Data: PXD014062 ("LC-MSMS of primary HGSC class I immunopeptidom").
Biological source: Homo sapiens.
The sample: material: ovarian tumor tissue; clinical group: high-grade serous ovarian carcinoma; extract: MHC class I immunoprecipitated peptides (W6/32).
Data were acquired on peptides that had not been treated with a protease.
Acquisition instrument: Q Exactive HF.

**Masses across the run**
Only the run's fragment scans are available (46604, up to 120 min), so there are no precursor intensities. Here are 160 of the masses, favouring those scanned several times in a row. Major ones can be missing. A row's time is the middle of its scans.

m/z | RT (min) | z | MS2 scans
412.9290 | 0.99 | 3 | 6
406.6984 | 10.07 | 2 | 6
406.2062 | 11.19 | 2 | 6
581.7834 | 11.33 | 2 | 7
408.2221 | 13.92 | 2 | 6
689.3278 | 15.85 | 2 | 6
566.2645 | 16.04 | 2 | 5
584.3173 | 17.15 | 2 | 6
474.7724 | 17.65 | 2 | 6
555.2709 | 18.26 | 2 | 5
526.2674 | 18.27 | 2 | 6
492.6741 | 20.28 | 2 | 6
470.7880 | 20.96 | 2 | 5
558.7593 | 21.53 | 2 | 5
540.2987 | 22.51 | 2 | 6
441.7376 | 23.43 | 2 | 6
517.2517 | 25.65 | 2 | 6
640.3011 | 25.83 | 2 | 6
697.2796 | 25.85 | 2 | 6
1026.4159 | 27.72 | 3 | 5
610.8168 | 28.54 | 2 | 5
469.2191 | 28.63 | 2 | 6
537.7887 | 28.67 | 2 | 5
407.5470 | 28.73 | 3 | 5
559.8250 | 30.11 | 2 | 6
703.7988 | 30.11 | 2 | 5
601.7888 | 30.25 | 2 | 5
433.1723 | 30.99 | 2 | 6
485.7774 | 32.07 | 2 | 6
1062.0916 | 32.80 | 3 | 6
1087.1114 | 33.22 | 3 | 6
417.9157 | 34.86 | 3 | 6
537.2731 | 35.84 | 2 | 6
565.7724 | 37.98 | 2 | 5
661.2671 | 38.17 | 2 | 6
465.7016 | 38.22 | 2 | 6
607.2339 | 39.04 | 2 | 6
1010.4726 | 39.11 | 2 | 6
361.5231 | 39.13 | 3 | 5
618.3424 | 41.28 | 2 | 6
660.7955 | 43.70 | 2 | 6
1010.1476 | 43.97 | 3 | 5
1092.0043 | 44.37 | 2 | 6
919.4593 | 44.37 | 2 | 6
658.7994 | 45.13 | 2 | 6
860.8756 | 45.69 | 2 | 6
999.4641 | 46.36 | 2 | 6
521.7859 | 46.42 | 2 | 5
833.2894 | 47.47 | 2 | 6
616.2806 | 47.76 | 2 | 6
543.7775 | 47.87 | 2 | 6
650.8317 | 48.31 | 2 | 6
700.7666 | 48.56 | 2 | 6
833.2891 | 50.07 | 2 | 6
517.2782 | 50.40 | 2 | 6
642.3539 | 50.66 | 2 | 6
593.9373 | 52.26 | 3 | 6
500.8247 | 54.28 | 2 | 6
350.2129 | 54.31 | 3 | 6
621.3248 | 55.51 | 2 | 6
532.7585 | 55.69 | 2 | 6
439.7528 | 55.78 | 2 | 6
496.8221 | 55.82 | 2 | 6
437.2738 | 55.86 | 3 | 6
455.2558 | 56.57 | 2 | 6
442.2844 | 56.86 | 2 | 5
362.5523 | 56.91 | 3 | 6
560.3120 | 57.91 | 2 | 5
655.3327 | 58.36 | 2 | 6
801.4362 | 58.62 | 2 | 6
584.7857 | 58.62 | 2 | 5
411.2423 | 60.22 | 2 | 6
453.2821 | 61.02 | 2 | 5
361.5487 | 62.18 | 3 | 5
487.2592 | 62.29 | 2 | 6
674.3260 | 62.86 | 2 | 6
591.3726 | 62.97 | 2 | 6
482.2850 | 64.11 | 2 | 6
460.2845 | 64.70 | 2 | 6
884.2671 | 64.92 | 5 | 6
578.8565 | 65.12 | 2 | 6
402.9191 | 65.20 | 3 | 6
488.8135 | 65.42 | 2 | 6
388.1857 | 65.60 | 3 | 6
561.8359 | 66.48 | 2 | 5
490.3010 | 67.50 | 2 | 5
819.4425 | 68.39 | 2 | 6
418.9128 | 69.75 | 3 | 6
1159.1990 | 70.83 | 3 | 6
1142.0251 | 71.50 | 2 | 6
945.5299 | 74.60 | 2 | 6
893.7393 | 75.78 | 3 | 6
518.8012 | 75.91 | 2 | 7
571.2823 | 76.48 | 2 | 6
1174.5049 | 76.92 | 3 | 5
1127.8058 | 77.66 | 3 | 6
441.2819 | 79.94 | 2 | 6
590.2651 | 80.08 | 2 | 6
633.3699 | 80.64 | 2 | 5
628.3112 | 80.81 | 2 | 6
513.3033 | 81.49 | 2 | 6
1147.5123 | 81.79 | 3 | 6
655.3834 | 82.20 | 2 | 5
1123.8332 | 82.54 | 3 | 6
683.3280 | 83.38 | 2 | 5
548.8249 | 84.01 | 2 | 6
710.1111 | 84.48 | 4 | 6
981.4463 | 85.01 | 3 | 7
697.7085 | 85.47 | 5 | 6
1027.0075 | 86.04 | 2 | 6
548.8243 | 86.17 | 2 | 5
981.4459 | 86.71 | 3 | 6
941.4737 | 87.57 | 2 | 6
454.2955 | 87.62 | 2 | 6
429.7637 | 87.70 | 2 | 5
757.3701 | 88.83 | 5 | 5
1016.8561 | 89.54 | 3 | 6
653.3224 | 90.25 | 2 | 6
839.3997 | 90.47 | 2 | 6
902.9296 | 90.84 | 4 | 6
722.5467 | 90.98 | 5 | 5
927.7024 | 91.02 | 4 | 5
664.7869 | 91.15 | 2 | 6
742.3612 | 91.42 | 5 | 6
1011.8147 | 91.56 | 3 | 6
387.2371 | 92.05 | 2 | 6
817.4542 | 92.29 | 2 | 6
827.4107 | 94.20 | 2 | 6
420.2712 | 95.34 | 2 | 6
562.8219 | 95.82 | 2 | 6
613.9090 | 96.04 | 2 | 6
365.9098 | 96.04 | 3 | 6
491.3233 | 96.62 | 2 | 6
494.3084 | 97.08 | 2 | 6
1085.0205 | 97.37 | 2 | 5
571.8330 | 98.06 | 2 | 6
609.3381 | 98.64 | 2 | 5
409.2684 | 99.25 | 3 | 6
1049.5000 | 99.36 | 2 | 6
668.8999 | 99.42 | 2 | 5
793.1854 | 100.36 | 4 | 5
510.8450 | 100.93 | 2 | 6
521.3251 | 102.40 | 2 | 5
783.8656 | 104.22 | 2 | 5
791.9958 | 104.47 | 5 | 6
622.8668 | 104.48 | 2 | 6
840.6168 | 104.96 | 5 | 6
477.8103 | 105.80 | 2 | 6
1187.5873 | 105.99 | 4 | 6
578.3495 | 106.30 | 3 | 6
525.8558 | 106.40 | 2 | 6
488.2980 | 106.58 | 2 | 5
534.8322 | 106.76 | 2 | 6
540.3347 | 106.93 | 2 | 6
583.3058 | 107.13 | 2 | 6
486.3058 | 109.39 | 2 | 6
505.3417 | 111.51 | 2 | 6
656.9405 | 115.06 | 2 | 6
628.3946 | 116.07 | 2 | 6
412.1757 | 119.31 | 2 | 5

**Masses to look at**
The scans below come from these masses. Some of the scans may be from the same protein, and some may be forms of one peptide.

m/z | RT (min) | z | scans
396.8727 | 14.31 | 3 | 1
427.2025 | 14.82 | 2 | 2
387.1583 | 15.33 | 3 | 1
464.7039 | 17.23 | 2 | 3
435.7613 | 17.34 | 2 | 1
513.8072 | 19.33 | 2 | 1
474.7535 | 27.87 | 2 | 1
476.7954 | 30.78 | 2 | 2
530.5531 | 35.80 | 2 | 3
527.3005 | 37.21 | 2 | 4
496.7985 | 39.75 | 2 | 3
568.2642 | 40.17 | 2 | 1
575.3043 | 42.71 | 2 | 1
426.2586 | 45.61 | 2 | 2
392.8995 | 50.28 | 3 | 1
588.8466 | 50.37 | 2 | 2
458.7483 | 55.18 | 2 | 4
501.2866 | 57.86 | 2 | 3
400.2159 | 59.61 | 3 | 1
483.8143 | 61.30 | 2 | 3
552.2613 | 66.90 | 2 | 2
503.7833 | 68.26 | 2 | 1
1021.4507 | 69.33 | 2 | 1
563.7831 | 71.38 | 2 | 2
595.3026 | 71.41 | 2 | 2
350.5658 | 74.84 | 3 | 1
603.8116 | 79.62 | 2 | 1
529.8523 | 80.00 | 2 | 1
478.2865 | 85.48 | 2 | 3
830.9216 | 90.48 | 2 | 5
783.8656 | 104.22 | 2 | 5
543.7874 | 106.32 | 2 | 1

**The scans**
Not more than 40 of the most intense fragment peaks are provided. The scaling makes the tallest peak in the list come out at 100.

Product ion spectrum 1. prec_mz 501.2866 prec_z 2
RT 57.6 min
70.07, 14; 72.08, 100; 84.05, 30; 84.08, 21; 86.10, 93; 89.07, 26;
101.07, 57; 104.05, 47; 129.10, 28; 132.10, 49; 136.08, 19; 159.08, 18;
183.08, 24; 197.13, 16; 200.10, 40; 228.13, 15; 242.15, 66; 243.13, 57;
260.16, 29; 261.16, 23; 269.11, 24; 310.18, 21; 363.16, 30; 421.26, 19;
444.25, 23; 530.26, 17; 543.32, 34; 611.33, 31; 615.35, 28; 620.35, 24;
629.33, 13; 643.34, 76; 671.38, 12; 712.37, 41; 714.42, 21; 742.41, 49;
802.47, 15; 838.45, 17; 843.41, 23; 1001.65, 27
Candidates, best first:
#1 AQKSDIVQL (prob. 99%)
Annotation:
72.08,immonium V
84.05,immonium Q-NH3
84.08,immonium K-NH3
86.10,immonium L/I
101.07,immonium Q
132.10,y1
183.08,b2-NH3
200.10,b2
228.13,int(VQ)
242.15,y2-H2O
243.13,y2-NH3
260.16,y2
444.25,int(KSDI)
530.26,b5
615.35,a6
643.34,b6
714.42,a7
742.41,b7
802.47,y7

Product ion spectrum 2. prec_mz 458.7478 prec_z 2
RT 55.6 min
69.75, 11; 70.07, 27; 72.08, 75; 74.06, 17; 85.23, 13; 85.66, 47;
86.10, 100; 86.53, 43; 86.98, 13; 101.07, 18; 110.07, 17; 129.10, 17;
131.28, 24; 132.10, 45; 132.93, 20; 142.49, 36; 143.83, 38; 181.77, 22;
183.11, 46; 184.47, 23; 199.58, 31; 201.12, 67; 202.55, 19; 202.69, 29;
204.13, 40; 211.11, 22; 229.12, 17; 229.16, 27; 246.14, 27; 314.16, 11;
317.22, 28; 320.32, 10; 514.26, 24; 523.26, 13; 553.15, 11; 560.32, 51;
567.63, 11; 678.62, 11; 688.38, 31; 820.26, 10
Candidates, best first:
#1 EVGAGWIGK (prob. 99%)
Annotation:
72.08,immonium V
86.10,immonium L/I
129.10,y1-H2O
201.12,a2
204.13,y2
211.11,b2-H2O
229.12,b2
317.22,y3
560.32,y5
688.38,y7

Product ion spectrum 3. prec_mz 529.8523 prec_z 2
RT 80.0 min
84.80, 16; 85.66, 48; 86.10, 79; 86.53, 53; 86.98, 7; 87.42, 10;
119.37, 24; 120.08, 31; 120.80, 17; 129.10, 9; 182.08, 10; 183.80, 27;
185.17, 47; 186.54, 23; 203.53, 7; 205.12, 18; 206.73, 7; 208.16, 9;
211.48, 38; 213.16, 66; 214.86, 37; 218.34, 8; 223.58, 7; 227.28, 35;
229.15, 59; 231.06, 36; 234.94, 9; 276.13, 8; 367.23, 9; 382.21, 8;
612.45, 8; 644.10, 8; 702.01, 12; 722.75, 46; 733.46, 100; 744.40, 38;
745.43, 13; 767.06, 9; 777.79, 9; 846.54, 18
Candidates, best first:
#1 IVLTFKKPL (prob. 85%)
Annotation:
86.10,immonium L/I
120.08,immonium F
185.17,a2
213.16,b2
229.15,y2
367.23,y6++
733.46,y6
846.54,y7

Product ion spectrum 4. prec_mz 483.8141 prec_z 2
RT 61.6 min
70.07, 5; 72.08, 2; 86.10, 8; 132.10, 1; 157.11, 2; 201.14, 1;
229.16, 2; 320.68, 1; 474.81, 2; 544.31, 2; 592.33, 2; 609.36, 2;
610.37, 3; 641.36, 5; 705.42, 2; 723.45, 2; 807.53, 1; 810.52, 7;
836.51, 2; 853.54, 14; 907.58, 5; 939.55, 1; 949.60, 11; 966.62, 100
Candidates, best first:
#1 RPAGARLLL (prob. 40%)
#2 RAPARGLLL (prob. 40%)
#3 RRAPQLLL (prob. 5%)
More than one sequence is compatible with the scan.
Annotation, taking the likeliest candidate:
70.07,immonium P
86.10,immonium L/I
132.10,y1
474.81,prec-H2O++
592.33,b6-NH3
609.36,b6
705.42,b7-NH3
810.52,y8
966.62,prec

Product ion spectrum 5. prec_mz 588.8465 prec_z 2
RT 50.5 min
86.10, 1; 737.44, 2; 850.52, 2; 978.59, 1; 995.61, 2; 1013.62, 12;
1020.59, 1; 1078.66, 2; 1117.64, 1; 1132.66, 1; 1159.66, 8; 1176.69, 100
Candidates, best first:
#1 RQIRTVIQY (prob. 90%)
Annotation:
86.10,immonium L/I
737.44,b6-NH3
850.52,b7-NH3
978.59,b8-NH3
995.61,b8
1020.59,y8
1176.69,prec

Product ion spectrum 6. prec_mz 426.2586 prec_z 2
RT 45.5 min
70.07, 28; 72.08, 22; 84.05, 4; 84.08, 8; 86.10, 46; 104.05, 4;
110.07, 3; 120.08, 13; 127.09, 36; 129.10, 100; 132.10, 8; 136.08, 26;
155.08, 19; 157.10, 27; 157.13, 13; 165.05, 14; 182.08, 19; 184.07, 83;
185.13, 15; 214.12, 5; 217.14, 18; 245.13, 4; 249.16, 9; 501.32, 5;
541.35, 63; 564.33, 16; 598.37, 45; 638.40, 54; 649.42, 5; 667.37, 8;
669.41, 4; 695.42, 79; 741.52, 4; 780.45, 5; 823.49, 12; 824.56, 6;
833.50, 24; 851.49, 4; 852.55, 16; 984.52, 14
Candidates, best first:
#1 RGHRGRL (prob. 30%)
#2 AAAPRPGVL (prob. 25%)
More than one sequence is compatible with the scan.
Annotation, taking the likeliest candidate:
86.10,immonium L/I
110.07,immonium H
132.10,y1
501.32,y4

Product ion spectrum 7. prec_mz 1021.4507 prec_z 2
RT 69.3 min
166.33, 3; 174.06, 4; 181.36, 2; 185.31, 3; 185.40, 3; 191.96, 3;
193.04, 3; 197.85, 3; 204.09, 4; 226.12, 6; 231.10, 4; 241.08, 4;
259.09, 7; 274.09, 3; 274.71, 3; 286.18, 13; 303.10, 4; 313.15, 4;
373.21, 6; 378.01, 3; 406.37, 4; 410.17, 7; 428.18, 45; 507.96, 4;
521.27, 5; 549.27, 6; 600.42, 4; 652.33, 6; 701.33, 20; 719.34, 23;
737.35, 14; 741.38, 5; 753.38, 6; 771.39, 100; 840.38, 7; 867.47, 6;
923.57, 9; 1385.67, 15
Candidates, best first: no peptide assigned

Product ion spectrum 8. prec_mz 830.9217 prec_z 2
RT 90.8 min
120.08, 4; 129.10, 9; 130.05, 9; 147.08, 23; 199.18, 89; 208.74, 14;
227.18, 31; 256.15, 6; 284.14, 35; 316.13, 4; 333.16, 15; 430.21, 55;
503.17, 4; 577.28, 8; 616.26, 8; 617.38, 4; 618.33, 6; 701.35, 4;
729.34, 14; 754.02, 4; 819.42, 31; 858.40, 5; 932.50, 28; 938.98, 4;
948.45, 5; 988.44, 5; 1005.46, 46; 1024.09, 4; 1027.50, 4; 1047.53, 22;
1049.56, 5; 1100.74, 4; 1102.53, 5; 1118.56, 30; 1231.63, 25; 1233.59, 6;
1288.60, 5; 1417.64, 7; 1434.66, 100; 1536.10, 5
Candidates, best first:
#1 IIGGSDADIKNFPWQ (prob. 99%)
Annotation:
120.08,immonium F
130.05,y1-NH3
147.08,y1
199.18,a2
227.18,b2
256.15,int(PW-CO)
284.14,int(PW)
316.13,y2-NH3
333.16,y2
430.21,y3
577.28,y4
701.35,a8
729.34,b8
819.42,y6
932.50,y7
1047.53,y8
1118.56,y9
1231.63,b12
1233.59,y10
1417.64,y13-NH3
1434.66,y13

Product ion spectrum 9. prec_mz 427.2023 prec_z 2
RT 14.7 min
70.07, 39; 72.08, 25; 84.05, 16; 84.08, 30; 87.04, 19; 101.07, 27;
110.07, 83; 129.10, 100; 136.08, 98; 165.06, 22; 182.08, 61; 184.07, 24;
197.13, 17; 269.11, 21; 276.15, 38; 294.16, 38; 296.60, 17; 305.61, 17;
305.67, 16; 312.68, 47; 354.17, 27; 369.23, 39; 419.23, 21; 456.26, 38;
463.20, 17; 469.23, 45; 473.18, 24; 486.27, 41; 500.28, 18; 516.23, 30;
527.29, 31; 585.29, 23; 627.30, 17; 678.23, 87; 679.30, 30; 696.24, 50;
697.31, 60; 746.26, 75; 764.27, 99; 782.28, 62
Candidates, best first:
#1 GVHPHGSY (prob. 99%)
Annotation:
70.07,immonium P
72.08,immonium V
110.07,immonium H
129.10,a2
136.08,immonium Y
182.08,y1
269.11,y2
276.15,b3-H2O
294.16,b3
463.20,y4
585.29,b6
679.30,y6-H2O
697.31,y6

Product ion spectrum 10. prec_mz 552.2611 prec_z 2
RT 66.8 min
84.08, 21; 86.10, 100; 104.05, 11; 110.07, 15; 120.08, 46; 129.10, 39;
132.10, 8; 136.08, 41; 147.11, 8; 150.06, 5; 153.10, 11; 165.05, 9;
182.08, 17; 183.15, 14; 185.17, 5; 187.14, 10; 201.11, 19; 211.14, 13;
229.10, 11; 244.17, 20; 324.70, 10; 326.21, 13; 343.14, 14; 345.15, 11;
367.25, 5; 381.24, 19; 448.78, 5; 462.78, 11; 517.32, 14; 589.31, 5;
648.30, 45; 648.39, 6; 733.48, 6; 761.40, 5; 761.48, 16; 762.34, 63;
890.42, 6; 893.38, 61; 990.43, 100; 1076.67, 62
Candidates, best first:
#1 LPMNPRNMM (prob. 99%)
Annotation:
86.10,immonium L/I
104.05,immonium M
150.06,y1
183.15,a2
201.11,int(PM-CO)
211.14,b2
229.10,int(PM)
343.14,int(PMN)
648.30,y5
762.34,y6
893.38,y7
990.43,y8

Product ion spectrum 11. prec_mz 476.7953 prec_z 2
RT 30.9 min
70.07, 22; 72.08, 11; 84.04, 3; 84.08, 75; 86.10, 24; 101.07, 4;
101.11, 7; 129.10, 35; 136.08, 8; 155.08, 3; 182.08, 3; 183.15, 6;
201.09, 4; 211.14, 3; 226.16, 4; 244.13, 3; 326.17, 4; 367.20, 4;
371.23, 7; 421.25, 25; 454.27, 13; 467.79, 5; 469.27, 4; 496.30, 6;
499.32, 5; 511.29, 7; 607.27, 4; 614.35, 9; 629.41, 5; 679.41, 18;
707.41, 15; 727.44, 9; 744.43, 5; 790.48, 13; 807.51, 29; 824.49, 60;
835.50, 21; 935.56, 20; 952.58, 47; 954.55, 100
Candidates, best first:
#1 KPIDKGPVV (prob. 98%)
Annotation:
70.07,immonium P
72.08,immonium V
84.08,immonium K-NH3
86.10,immonium L/I
101.11,a1
226.16,b2
326.17,int(PID)
371.23,y4
454.27,b4
467.79,prec-H2O++
499.32,y5
511.29,int(PIDKG)
614.35,y6
727.44,y7
807.51,a8
824.49,y8
835.50,b8
952.58,prec

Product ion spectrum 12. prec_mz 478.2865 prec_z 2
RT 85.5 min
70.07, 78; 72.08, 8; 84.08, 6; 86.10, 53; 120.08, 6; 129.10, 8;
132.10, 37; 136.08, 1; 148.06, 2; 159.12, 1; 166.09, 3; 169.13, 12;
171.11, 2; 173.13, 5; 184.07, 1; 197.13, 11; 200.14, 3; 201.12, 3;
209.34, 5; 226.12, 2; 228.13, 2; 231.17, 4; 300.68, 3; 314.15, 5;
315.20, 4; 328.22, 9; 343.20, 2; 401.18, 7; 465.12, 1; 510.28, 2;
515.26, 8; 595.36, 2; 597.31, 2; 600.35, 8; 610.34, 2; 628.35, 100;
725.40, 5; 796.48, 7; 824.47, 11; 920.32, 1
Candidates, best first:
#1 KVSPCLPVL (prob. 99%)
Annotation:
70.07,immonium P
72.08,immonium V
84.08,immonium K-NH3
86.10,immonium L/I
132.10,y1
169.13,int(PV-CO)
197.13,int(PV)
231.17,y2
314.15,int(PCL)
315.20,b3
328.22,y3
401.18,int(SPCL)
510.28,int(PCLPV)
515.26,b5
600.35,a6
610.34,b6-H2O
628.35,b6
725.40,b7
796.48,a8
824.47,b8

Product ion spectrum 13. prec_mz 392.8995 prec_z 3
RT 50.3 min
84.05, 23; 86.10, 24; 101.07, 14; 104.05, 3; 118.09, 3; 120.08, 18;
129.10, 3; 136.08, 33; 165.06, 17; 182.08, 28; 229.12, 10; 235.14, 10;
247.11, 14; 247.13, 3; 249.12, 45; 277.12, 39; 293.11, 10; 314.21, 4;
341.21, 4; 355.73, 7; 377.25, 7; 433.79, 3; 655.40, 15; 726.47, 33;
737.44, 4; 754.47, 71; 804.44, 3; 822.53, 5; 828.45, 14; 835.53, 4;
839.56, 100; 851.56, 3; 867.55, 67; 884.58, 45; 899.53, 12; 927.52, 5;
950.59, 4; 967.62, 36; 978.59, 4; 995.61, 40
Candidates, best first:
#1 RQIRTVIQY (prob. 99%)
Annotation:
84.05,immonium Q-NH3
86.10,immonium L/I
101.07,immonium Q
136.08,immonium Y
182.08,y1
293.11,y2-NH3
314.21,int(TVI)
655.40,b5
726.47,a6
737.44,b6-NH3
754.47,b6
839.56,a7
867.55,b7
967.62,a8
978.59,b8-NH3
995.61,b8

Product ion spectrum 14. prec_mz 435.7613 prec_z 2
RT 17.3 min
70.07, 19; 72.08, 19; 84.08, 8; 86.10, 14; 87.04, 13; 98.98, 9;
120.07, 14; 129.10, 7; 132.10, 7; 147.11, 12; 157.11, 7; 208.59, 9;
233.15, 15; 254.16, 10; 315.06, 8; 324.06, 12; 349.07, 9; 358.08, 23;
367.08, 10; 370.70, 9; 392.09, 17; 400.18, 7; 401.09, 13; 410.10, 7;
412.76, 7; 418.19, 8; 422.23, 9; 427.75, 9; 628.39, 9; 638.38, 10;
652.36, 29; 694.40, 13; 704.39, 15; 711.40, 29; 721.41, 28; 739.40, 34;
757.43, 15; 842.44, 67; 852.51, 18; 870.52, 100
Candidates, best first:
#1 RPKAGQTL (prob. 90%)
Annotation:
70.07,immonium P
84.08,immonium K-NH3
86.10,immonium L/I
132.10,y1
233.15,y2
254.16,b2
638.38,b6
721.41,b7-H2O
870.52,prec

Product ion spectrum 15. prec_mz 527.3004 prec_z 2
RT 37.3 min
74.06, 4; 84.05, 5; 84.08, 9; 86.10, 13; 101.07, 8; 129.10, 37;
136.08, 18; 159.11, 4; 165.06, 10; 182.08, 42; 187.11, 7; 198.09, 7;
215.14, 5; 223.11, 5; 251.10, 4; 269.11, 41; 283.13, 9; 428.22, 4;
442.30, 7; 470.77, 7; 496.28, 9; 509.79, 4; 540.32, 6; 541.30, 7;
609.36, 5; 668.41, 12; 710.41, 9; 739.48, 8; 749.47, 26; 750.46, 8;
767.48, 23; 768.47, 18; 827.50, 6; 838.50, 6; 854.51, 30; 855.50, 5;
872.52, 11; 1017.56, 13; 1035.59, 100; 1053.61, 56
Candidates, best first:
#1 QSKTIKVSY (prob. 99%)
Annotation:
74.06,immonium T
84.05,immonium Q-NH3
84.08,immonium K-NH3
86.10,immonium L/I
101.07,a1
136.08,immonium Y
159.11,int(VS-CO)
182.08,y1
187.11,int(VS)
198.09,b2-H2O
215.14,int(TI)
251.10,y2-H2O
269.11,y2
428.22,b4-NH3
442.30,int(TIKV)
496.28,y4
540.32,b5-H2O
541.30,b5-NH3
609.36,y5
668.41,b6-H2O
710.41,y6
767.48,b7-H2O
768.47,b7-NH3
838.50,y7
854.51,b8-H2O
855.50,b8-NH3
872.52,b8

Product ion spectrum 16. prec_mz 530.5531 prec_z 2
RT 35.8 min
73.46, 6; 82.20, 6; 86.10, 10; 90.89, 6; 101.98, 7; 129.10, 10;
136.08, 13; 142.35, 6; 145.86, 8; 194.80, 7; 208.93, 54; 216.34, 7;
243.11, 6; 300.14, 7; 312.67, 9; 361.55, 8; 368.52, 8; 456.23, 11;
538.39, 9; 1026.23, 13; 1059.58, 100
Candidates, best first: unknown

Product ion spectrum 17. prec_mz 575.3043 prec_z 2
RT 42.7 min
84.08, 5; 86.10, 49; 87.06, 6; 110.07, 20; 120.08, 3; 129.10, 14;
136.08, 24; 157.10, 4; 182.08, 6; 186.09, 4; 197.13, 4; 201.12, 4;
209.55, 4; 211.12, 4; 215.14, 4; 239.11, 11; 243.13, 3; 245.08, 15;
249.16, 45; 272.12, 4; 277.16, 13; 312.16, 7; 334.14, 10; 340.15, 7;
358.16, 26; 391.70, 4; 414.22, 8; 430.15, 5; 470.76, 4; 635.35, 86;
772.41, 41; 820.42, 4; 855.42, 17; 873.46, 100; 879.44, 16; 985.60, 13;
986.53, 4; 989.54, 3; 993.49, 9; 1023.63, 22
Candidates, best first:
#1 YITHPRVTY (prob. 99%)
Annotation:
86.10,immonium L/I
110.07,immonium H
136.08,immonium Y
182.08,y1
197.13,int(IT-H2O)
201.12,int(VT)
211.12,int(TH-CO)
215.14,int(IT)
239.11,int(TH)
249.16,a2
277.16,b2
635.35,y5
772.41,y6
873.46,y7

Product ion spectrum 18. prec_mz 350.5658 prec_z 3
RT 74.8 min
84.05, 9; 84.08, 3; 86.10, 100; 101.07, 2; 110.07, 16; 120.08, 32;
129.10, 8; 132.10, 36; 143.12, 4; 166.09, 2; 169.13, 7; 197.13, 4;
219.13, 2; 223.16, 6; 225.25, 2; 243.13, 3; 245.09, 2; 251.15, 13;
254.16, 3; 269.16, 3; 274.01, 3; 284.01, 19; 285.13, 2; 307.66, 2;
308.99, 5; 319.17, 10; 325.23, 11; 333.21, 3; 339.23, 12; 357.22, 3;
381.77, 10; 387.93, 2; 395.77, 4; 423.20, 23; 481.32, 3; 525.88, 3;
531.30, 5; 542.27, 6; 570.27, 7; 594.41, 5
Candidates, best first:
#1 RPKVPVLQL (prob. 98%)
Annotation:
84.05,immonium Q-NH3
84.08,immonium K-NH3
86.10,immonium L/I
101.07,immonium Q
132.10,y1
169.13,int(VP-CO)
197.13,int(VP)
243.13,y2-NH3
254.16,b2
339.23,b6++
395.77,b7++
481.32,b4

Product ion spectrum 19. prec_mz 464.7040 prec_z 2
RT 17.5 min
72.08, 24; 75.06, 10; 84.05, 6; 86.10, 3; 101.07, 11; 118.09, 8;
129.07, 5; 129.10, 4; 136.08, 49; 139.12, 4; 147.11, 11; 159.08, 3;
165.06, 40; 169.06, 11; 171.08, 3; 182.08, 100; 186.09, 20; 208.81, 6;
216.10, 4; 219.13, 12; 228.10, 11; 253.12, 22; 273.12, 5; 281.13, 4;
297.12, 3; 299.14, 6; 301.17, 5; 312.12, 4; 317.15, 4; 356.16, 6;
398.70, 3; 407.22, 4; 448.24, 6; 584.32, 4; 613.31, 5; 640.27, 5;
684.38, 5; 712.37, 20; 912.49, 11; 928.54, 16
Candidates, best first:
#1 GQSTQSSAY (prob. 80%)
Annotation:
84.05,immonium Q-NH3
101.07,immonium Q
136.08,immonium Y
159.08,int(SA)
169.06,b2-NH3
182.08,y1
186.09,b2
216.10,int(QS)
253.12,y2
273.12,b3
299.14,int(QST-H2O)
317.15,int(QST)
356.16,b4-H2O

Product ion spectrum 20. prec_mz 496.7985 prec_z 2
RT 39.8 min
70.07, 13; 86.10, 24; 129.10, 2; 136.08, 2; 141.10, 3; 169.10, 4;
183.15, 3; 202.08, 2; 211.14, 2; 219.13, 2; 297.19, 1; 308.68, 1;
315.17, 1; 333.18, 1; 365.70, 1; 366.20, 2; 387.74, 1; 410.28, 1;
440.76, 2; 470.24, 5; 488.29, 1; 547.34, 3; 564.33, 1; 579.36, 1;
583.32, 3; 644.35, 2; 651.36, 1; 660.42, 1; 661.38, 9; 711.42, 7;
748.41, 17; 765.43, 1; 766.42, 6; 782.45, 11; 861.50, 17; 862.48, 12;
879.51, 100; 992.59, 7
Candidates, best first:
#1 IPAKLHNSL (prob. 99%)
Annotation:
70.07,immonium P
86.10,immonium L/I
141.10,int(PA-CO)
169.10,int(PA)
183.15,a2
202.08,int(NS)
211.14,b2
219.13,y2
297.19,int(PAK)
315.17,y3-H2O
333.18,y3
387.74,b7++
410.28,b4
470.24,y4
547.34,int(PAKLH)
583.32,y5
660.42,b6
661.38,int(PAKLHN)
711.42,y6
765.43,y7-NH3
782.45,y7
861.50,b8
862.48,y8-NH3
879.51,y8
992.59,prec

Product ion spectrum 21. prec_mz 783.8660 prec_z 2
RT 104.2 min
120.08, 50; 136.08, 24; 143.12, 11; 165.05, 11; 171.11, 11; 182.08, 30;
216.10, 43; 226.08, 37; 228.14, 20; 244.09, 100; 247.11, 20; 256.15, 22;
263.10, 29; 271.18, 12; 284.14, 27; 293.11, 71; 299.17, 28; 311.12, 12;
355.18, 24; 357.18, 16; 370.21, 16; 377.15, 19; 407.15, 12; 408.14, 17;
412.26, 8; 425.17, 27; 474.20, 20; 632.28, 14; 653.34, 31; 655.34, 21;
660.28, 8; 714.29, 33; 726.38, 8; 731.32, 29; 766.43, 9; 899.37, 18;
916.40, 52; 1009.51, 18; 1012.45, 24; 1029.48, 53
Candidates, best first:
#1 FDNPWAGGALINEY (prob. 99%)
Annotation:
120.08,immonium F
136.08,immonium Y
182.08,y1
216.10,int(NE-CO)
226.08,int(NE-H2O)
228.14,int(IN)
244.09,int(NE)
256.15,int(PW-CO)
263.10,b2
284.14,int(PW)
293.11,y2-H2O
299.17,int(GGAL)
311.12,y2
355.18,int(PWA)
357.18,int(INE)
377.15,b3
407.15,y3-H2O
408.14,y3-NH3
412.26,int(ALIN)
425.17,y3
474.20,b4
632.28,a5
660.28,b5
714.29,b6-NH3
731.32,b6
899.37,b9-NH3
916.40,b9
1012.45,b10-NH3
1029.48,b10

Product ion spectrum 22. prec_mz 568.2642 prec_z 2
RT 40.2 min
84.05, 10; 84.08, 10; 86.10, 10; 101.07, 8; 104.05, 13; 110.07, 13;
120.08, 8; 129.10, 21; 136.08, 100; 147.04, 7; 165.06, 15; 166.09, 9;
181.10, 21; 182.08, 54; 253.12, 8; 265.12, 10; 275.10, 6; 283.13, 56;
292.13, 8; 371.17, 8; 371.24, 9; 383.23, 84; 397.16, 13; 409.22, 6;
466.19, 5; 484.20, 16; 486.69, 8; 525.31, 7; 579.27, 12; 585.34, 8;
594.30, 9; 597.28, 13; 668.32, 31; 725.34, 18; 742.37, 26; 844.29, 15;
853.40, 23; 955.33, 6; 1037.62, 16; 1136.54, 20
Candidates, best first:
#1 MQHSLAGQTY (prob. 99%)
Annotation:
84.05,immonium Q-NH3
86.10,immonium L/I
101.07,immonium Q
104.05,immonium M
110.07,immonium H
136.08,immonium Y
182.08,y1
265.12,y2-H2O
283.13,y2
397.16,b3
409.22,int(HSLA)
466.19,b4-H2O
484.20,b4
579.27,b5-H2O
597.28,b5
668.32,b6
725.34,b7
853.40,b8

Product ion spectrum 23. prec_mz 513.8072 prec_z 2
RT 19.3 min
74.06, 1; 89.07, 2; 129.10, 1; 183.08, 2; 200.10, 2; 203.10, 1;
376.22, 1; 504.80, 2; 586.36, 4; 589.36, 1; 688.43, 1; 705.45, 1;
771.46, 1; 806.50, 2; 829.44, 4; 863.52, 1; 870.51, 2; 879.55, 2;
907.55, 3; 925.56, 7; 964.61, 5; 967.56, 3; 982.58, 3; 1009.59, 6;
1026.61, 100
Candidates, best first:
#1 RPRPVVTTT (prob. 90%)
Annotation:
74.06,immonium T
203.10,y2-H2O
504.80,prec-H2O++
589.36,b5-NH3
688.43,b6-NH3
705.45,b6
806.50,b7
870.51,y8
879.55,a8
907.55,b8
1026.61,prec

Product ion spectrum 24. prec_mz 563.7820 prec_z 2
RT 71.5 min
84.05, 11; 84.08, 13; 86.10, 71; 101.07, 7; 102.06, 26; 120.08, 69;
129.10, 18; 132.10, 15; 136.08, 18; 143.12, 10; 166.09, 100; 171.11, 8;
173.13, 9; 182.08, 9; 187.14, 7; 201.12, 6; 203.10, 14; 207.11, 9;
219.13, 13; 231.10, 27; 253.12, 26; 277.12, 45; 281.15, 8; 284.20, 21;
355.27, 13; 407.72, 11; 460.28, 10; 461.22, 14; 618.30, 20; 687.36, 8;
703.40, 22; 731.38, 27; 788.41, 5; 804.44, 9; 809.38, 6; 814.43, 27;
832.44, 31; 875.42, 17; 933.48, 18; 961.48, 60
Candidates, best first:
#1 TQRMTITEF (prob. 99%)
Annotation:
84.05,immonium E-H2O
86.10,immonium L/I
101.07,immonium Q
102.06,immonium E
120.08,immonium F
166.09,y1
203.10,int(TE-CO)
231.10,int(TE)
277.12,y2-H2O
407.72,b7-H2O++
618.30,b5
731.38,b6
804.44,a7
814.43,b7-H2O
832.44,b7
933.48,a8
961.48,b8

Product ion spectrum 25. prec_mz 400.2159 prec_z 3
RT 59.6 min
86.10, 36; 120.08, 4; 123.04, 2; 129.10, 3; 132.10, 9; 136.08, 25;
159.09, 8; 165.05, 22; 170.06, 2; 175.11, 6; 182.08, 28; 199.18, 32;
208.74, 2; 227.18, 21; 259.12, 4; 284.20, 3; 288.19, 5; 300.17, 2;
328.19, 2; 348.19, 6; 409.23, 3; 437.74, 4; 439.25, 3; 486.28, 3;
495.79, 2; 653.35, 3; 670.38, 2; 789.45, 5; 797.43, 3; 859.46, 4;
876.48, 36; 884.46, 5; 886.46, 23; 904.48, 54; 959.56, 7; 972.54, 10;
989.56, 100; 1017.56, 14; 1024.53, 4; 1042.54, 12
Candidates, best first:
#1 RQASRAFSLY (prob. 99%)
Annotation:
86.10,immonium L/I
120.08,immonium F
136.08,immonium Y
182.08,y1
300.17,b5++
348.19,y9+++
409.23,b7++
653.35,b6-NH3
670.38,b6
876.48,a8
886.46,b8-H2O
904.48,b8
989.56,a9
1017.56,b9
1024.53,y9-H2O

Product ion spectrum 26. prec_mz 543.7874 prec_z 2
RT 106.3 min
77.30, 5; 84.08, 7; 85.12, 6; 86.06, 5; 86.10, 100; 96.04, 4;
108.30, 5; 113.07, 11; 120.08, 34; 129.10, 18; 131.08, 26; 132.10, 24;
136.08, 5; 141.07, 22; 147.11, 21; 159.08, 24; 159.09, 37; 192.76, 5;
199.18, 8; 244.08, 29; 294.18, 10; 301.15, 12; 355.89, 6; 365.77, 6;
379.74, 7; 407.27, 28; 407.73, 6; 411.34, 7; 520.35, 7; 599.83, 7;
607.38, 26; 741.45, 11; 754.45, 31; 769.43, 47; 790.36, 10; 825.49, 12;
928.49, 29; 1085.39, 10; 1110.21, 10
Candidates, best first:
#1 GTCAFSILFK (prob. 99%)
Annotation:
84.08,immonium K-NH3
86.10,immonium L/I
120.08,immonium F
129.10,y1-H2O
131.08,a2
141.07,b2-H2O
147.11,y1
159.08,b2
244.08,b3-H2O
294.18,y2
407.27,y3
520.35,y4
607.38,y5
754.45,y6
825.49,y7
928.49,y8

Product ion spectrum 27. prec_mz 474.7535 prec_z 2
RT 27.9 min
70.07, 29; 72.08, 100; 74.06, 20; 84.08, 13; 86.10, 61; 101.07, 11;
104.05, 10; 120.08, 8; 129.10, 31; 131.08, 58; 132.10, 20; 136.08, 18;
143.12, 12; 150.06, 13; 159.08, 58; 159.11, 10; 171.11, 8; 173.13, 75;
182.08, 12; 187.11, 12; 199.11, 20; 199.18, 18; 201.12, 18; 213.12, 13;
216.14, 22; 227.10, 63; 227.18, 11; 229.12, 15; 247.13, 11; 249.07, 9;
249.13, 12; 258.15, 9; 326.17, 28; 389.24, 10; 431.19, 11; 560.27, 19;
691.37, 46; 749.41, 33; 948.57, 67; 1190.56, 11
Candidates, best first:
#1 SAVSQSKEL (prob. 45%)
Annotation:
72.08,immonium V
84.08,immonium K-NH3
86.10,immonium L/I
101.07,immonium Q
131.08,a2
132.10,y1
159.08,b2
258.15,b3
389.24,y3
560.27,b6
691.37,y6

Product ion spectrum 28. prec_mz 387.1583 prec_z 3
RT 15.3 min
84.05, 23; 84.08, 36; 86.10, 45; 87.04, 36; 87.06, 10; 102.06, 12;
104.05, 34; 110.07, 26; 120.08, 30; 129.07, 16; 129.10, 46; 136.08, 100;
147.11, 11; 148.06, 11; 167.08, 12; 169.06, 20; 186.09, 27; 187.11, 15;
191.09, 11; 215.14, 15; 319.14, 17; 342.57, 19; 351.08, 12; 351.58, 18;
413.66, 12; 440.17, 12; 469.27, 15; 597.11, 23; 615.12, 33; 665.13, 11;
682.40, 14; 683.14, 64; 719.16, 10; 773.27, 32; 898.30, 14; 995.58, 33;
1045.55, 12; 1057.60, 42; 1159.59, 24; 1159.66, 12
Candidates, best first:
#1 GQMSNGEHHY (prob. 60%)
Annotation:
84.05,immonium E-H2O
87.06,immonium N
102.06,immonium E
104.05,immonium M
110.07,immonium H
136.08,immonium Y
169.06,b2-NH3
186.09,b2
319.14,y2
413.66,y7-NH3++

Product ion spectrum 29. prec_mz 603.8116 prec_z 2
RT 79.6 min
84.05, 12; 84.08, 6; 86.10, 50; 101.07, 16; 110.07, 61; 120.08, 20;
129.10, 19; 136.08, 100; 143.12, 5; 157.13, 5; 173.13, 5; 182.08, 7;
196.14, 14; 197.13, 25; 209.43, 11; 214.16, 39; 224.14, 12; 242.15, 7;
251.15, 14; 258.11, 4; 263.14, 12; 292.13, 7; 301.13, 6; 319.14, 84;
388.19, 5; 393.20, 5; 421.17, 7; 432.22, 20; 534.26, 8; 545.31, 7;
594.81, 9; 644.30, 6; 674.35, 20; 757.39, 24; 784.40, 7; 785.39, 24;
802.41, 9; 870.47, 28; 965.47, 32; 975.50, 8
Candidates, best first:
#1 QLYQEIIHY (prob. 99%)
Annotation:
84.05,immonium E-H2O
86.10,immonium L/I
101.07,a1
110.07,immonium H
136.08,immonium Y
182.08,y1
214.16,a2
224.14,b2-H2O
242.15,b2
251.15,int(IH)
258.11,int(QE)
292.13,int(YQ)
301.13,y2-H2O
319.14,y2
388.19,b3-NH3
421.17,int(YQE)
432.22,y3
534.26,int(LYQE)
545.31,y4
594.81,prec-H2O++
644.30,b5-H2O
674.35,y5
757.39,b6-H2O
784.40,y6-H2O
785.39,y6-NH3
802.41,y6
870.47,b7-H2O
965.47,y7

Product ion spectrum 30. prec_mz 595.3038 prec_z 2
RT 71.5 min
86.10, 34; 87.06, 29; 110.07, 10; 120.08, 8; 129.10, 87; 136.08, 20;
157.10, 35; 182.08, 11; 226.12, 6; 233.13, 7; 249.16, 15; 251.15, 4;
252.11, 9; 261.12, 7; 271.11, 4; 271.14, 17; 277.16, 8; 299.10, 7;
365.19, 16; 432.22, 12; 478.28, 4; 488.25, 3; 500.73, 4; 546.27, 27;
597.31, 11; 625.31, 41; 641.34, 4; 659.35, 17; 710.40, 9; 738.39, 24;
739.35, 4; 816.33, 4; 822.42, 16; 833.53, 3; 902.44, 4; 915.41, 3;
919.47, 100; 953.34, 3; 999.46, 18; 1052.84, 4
Candidates, best first:
#1 GVNPYINHLY (prob. 99%)
Annotation:
86.10,immonium L/I
87.06,immonium N
110.07,immonium H
129.10,a2
136.08,immonium Y
157.10,b2
182.08,y1
233.13,int(PY-CO)
251.15,int(HL)
252.11,int(NH)
261.12,int(PY)
271.14,b3
277.16,y2-H2O
365.19,int(INH)
432.22,y3
478.28,int(INHL)
488.25,int(NPYI)
546.27,y4
625.31,int(PYINH)
659.35,y5
738.39,int(PYINHL)
822.42,y6
902.44,y7-NH3
919.47,y7

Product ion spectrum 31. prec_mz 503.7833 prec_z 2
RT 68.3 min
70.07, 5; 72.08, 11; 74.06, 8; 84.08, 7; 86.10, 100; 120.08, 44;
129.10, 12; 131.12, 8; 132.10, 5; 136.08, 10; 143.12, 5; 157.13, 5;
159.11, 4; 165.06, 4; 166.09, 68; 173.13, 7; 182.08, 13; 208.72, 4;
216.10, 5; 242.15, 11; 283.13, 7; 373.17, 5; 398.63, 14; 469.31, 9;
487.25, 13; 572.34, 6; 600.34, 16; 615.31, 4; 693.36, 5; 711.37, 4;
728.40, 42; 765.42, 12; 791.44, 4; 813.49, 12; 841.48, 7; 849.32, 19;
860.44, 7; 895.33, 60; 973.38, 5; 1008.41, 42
Candidates, best first:
#1 LQKETQIF (prob. 40%)
#2 LQKVSGDIF (prob. 35%)
More than one sequence is compatible with the scan.
Annotation, taking the likeliest candidate:
74.06,immonium T
84.08,immonium K-NH3
86.10,immonium L/I
120.08,immonium F
166.09,y1
242.15,b2
487.25,int(QKET)
572.34,a5
600.34,b5
711.37,b6-NH3
728.40,b6
765.42,y6
813.49,a7
841.48,b7

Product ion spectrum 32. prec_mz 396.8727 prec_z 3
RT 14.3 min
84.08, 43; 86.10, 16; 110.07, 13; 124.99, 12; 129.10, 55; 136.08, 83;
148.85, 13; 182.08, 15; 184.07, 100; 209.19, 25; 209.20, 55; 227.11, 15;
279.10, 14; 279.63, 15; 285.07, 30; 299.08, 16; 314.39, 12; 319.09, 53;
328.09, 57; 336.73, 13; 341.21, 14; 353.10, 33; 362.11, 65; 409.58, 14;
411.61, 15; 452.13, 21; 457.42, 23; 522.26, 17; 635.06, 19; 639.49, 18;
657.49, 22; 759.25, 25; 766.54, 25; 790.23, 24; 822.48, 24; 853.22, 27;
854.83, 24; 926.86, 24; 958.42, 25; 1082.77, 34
Candidates, best first: unidentified

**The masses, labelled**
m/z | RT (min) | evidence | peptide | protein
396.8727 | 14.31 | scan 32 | unknown | -
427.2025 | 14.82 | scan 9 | GVHPHGSY | PSMB10
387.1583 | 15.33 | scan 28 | GQMSNGEHHY (uncertain) | YTHDF3, if the peptide is right
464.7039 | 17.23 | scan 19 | GQSTQSSAY (uncertain) | YTHDF3, if the peptide is right
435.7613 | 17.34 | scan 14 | RPKAGQTL | FAR2
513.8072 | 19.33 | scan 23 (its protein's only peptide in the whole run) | RPRPVVTTT | SHISA5 (rests on one peptide)
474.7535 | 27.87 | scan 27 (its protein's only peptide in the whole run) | SAVSQSKEL (only a guess) | SKIL, if the peptide is right (rests on one peptide)
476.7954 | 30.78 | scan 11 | KPIDKGPVV | ATP6V1B1
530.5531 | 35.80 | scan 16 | unknown | -
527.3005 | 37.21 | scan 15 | QSKTIKVSY | ELAVL1
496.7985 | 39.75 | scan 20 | IPAKLHNSL | HDLBP
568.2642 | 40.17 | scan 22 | MQHSLAGQTY | WASHC1 (or a close relative)
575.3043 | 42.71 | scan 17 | YITHPRVTY | ATP6V1B1
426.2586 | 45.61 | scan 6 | RGHRGRL (only a guess) | -
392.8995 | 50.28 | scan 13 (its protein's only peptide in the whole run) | RQIRTVIQY | CTDNEP1 (rests on one peptide)
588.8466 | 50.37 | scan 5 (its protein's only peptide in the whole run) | RQIRTVIQY | CTDNEP1 (rests on one peptide)
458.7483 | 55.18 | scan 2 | EVGAGWIGK | HSD17B4
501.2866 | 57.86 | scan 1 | AQKSDIVQL | HDLBP
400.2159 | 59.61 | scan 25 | RQASRAFSLY | YIPF3
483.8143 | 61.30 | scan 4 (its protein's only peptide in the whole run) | RPAGARLLL (only a guess) | ERFE, if the peptide is right (rests on one peptide)
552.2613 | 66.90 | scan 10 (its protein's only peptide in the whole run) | LPMNPRNMM | CNOT2 (rests on one peptide)
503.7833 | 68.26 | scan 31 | LQKETQIF (only a guess) | -
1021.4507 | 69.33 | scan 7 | unknown | -
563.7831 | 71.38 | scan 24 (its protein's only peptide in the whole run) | TQRMTITEF | MAPKAPK2 (rests on one peptide)
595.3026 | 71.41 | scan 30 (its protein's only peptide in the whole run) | GVNPYINHLY | PLS1 (rests on one peptide)
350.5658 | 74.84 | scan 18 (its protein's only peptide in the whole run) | RPKVPVLQL | MARS1 (rests on one peptide)
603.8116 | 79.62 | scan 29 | QLYQEIIHY | DOCK1
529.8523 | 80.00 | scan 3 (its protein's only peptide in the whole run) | IVLTFKKPL | NRROS (rests on one peptide)
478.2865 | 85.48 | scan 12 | KVSPCLPVL | KPNA6
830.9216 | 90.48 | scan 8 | IIGGSDADIKNFPWQ | C1S
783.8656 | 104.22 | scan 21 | FDNPWAGGALINEY | C1S
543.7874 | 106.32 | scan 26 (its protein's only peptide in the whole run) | GTCAFSILFK | GAPVD1 (rests on one peptide)

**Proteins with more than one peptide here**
- Scans 1 and 20: 2 peptides of Vigilin (HDLBP, Q00341). These scans cover residues 548-556 and 660-668 of its 1268 residues.
- Scans 8 and 21: 2 peptides of Complement C1s subcomponent (C1S, P09871). These scans cover residues 438-452 and 455-468 of its 688 residues.
- Scans 11 and 17: 2 peptides of V-type proton ATPase subunit B, kidney isoform (ATP6V1B1, P15313). These scans cover residues 33-41 and 131-139 of its 513 residues.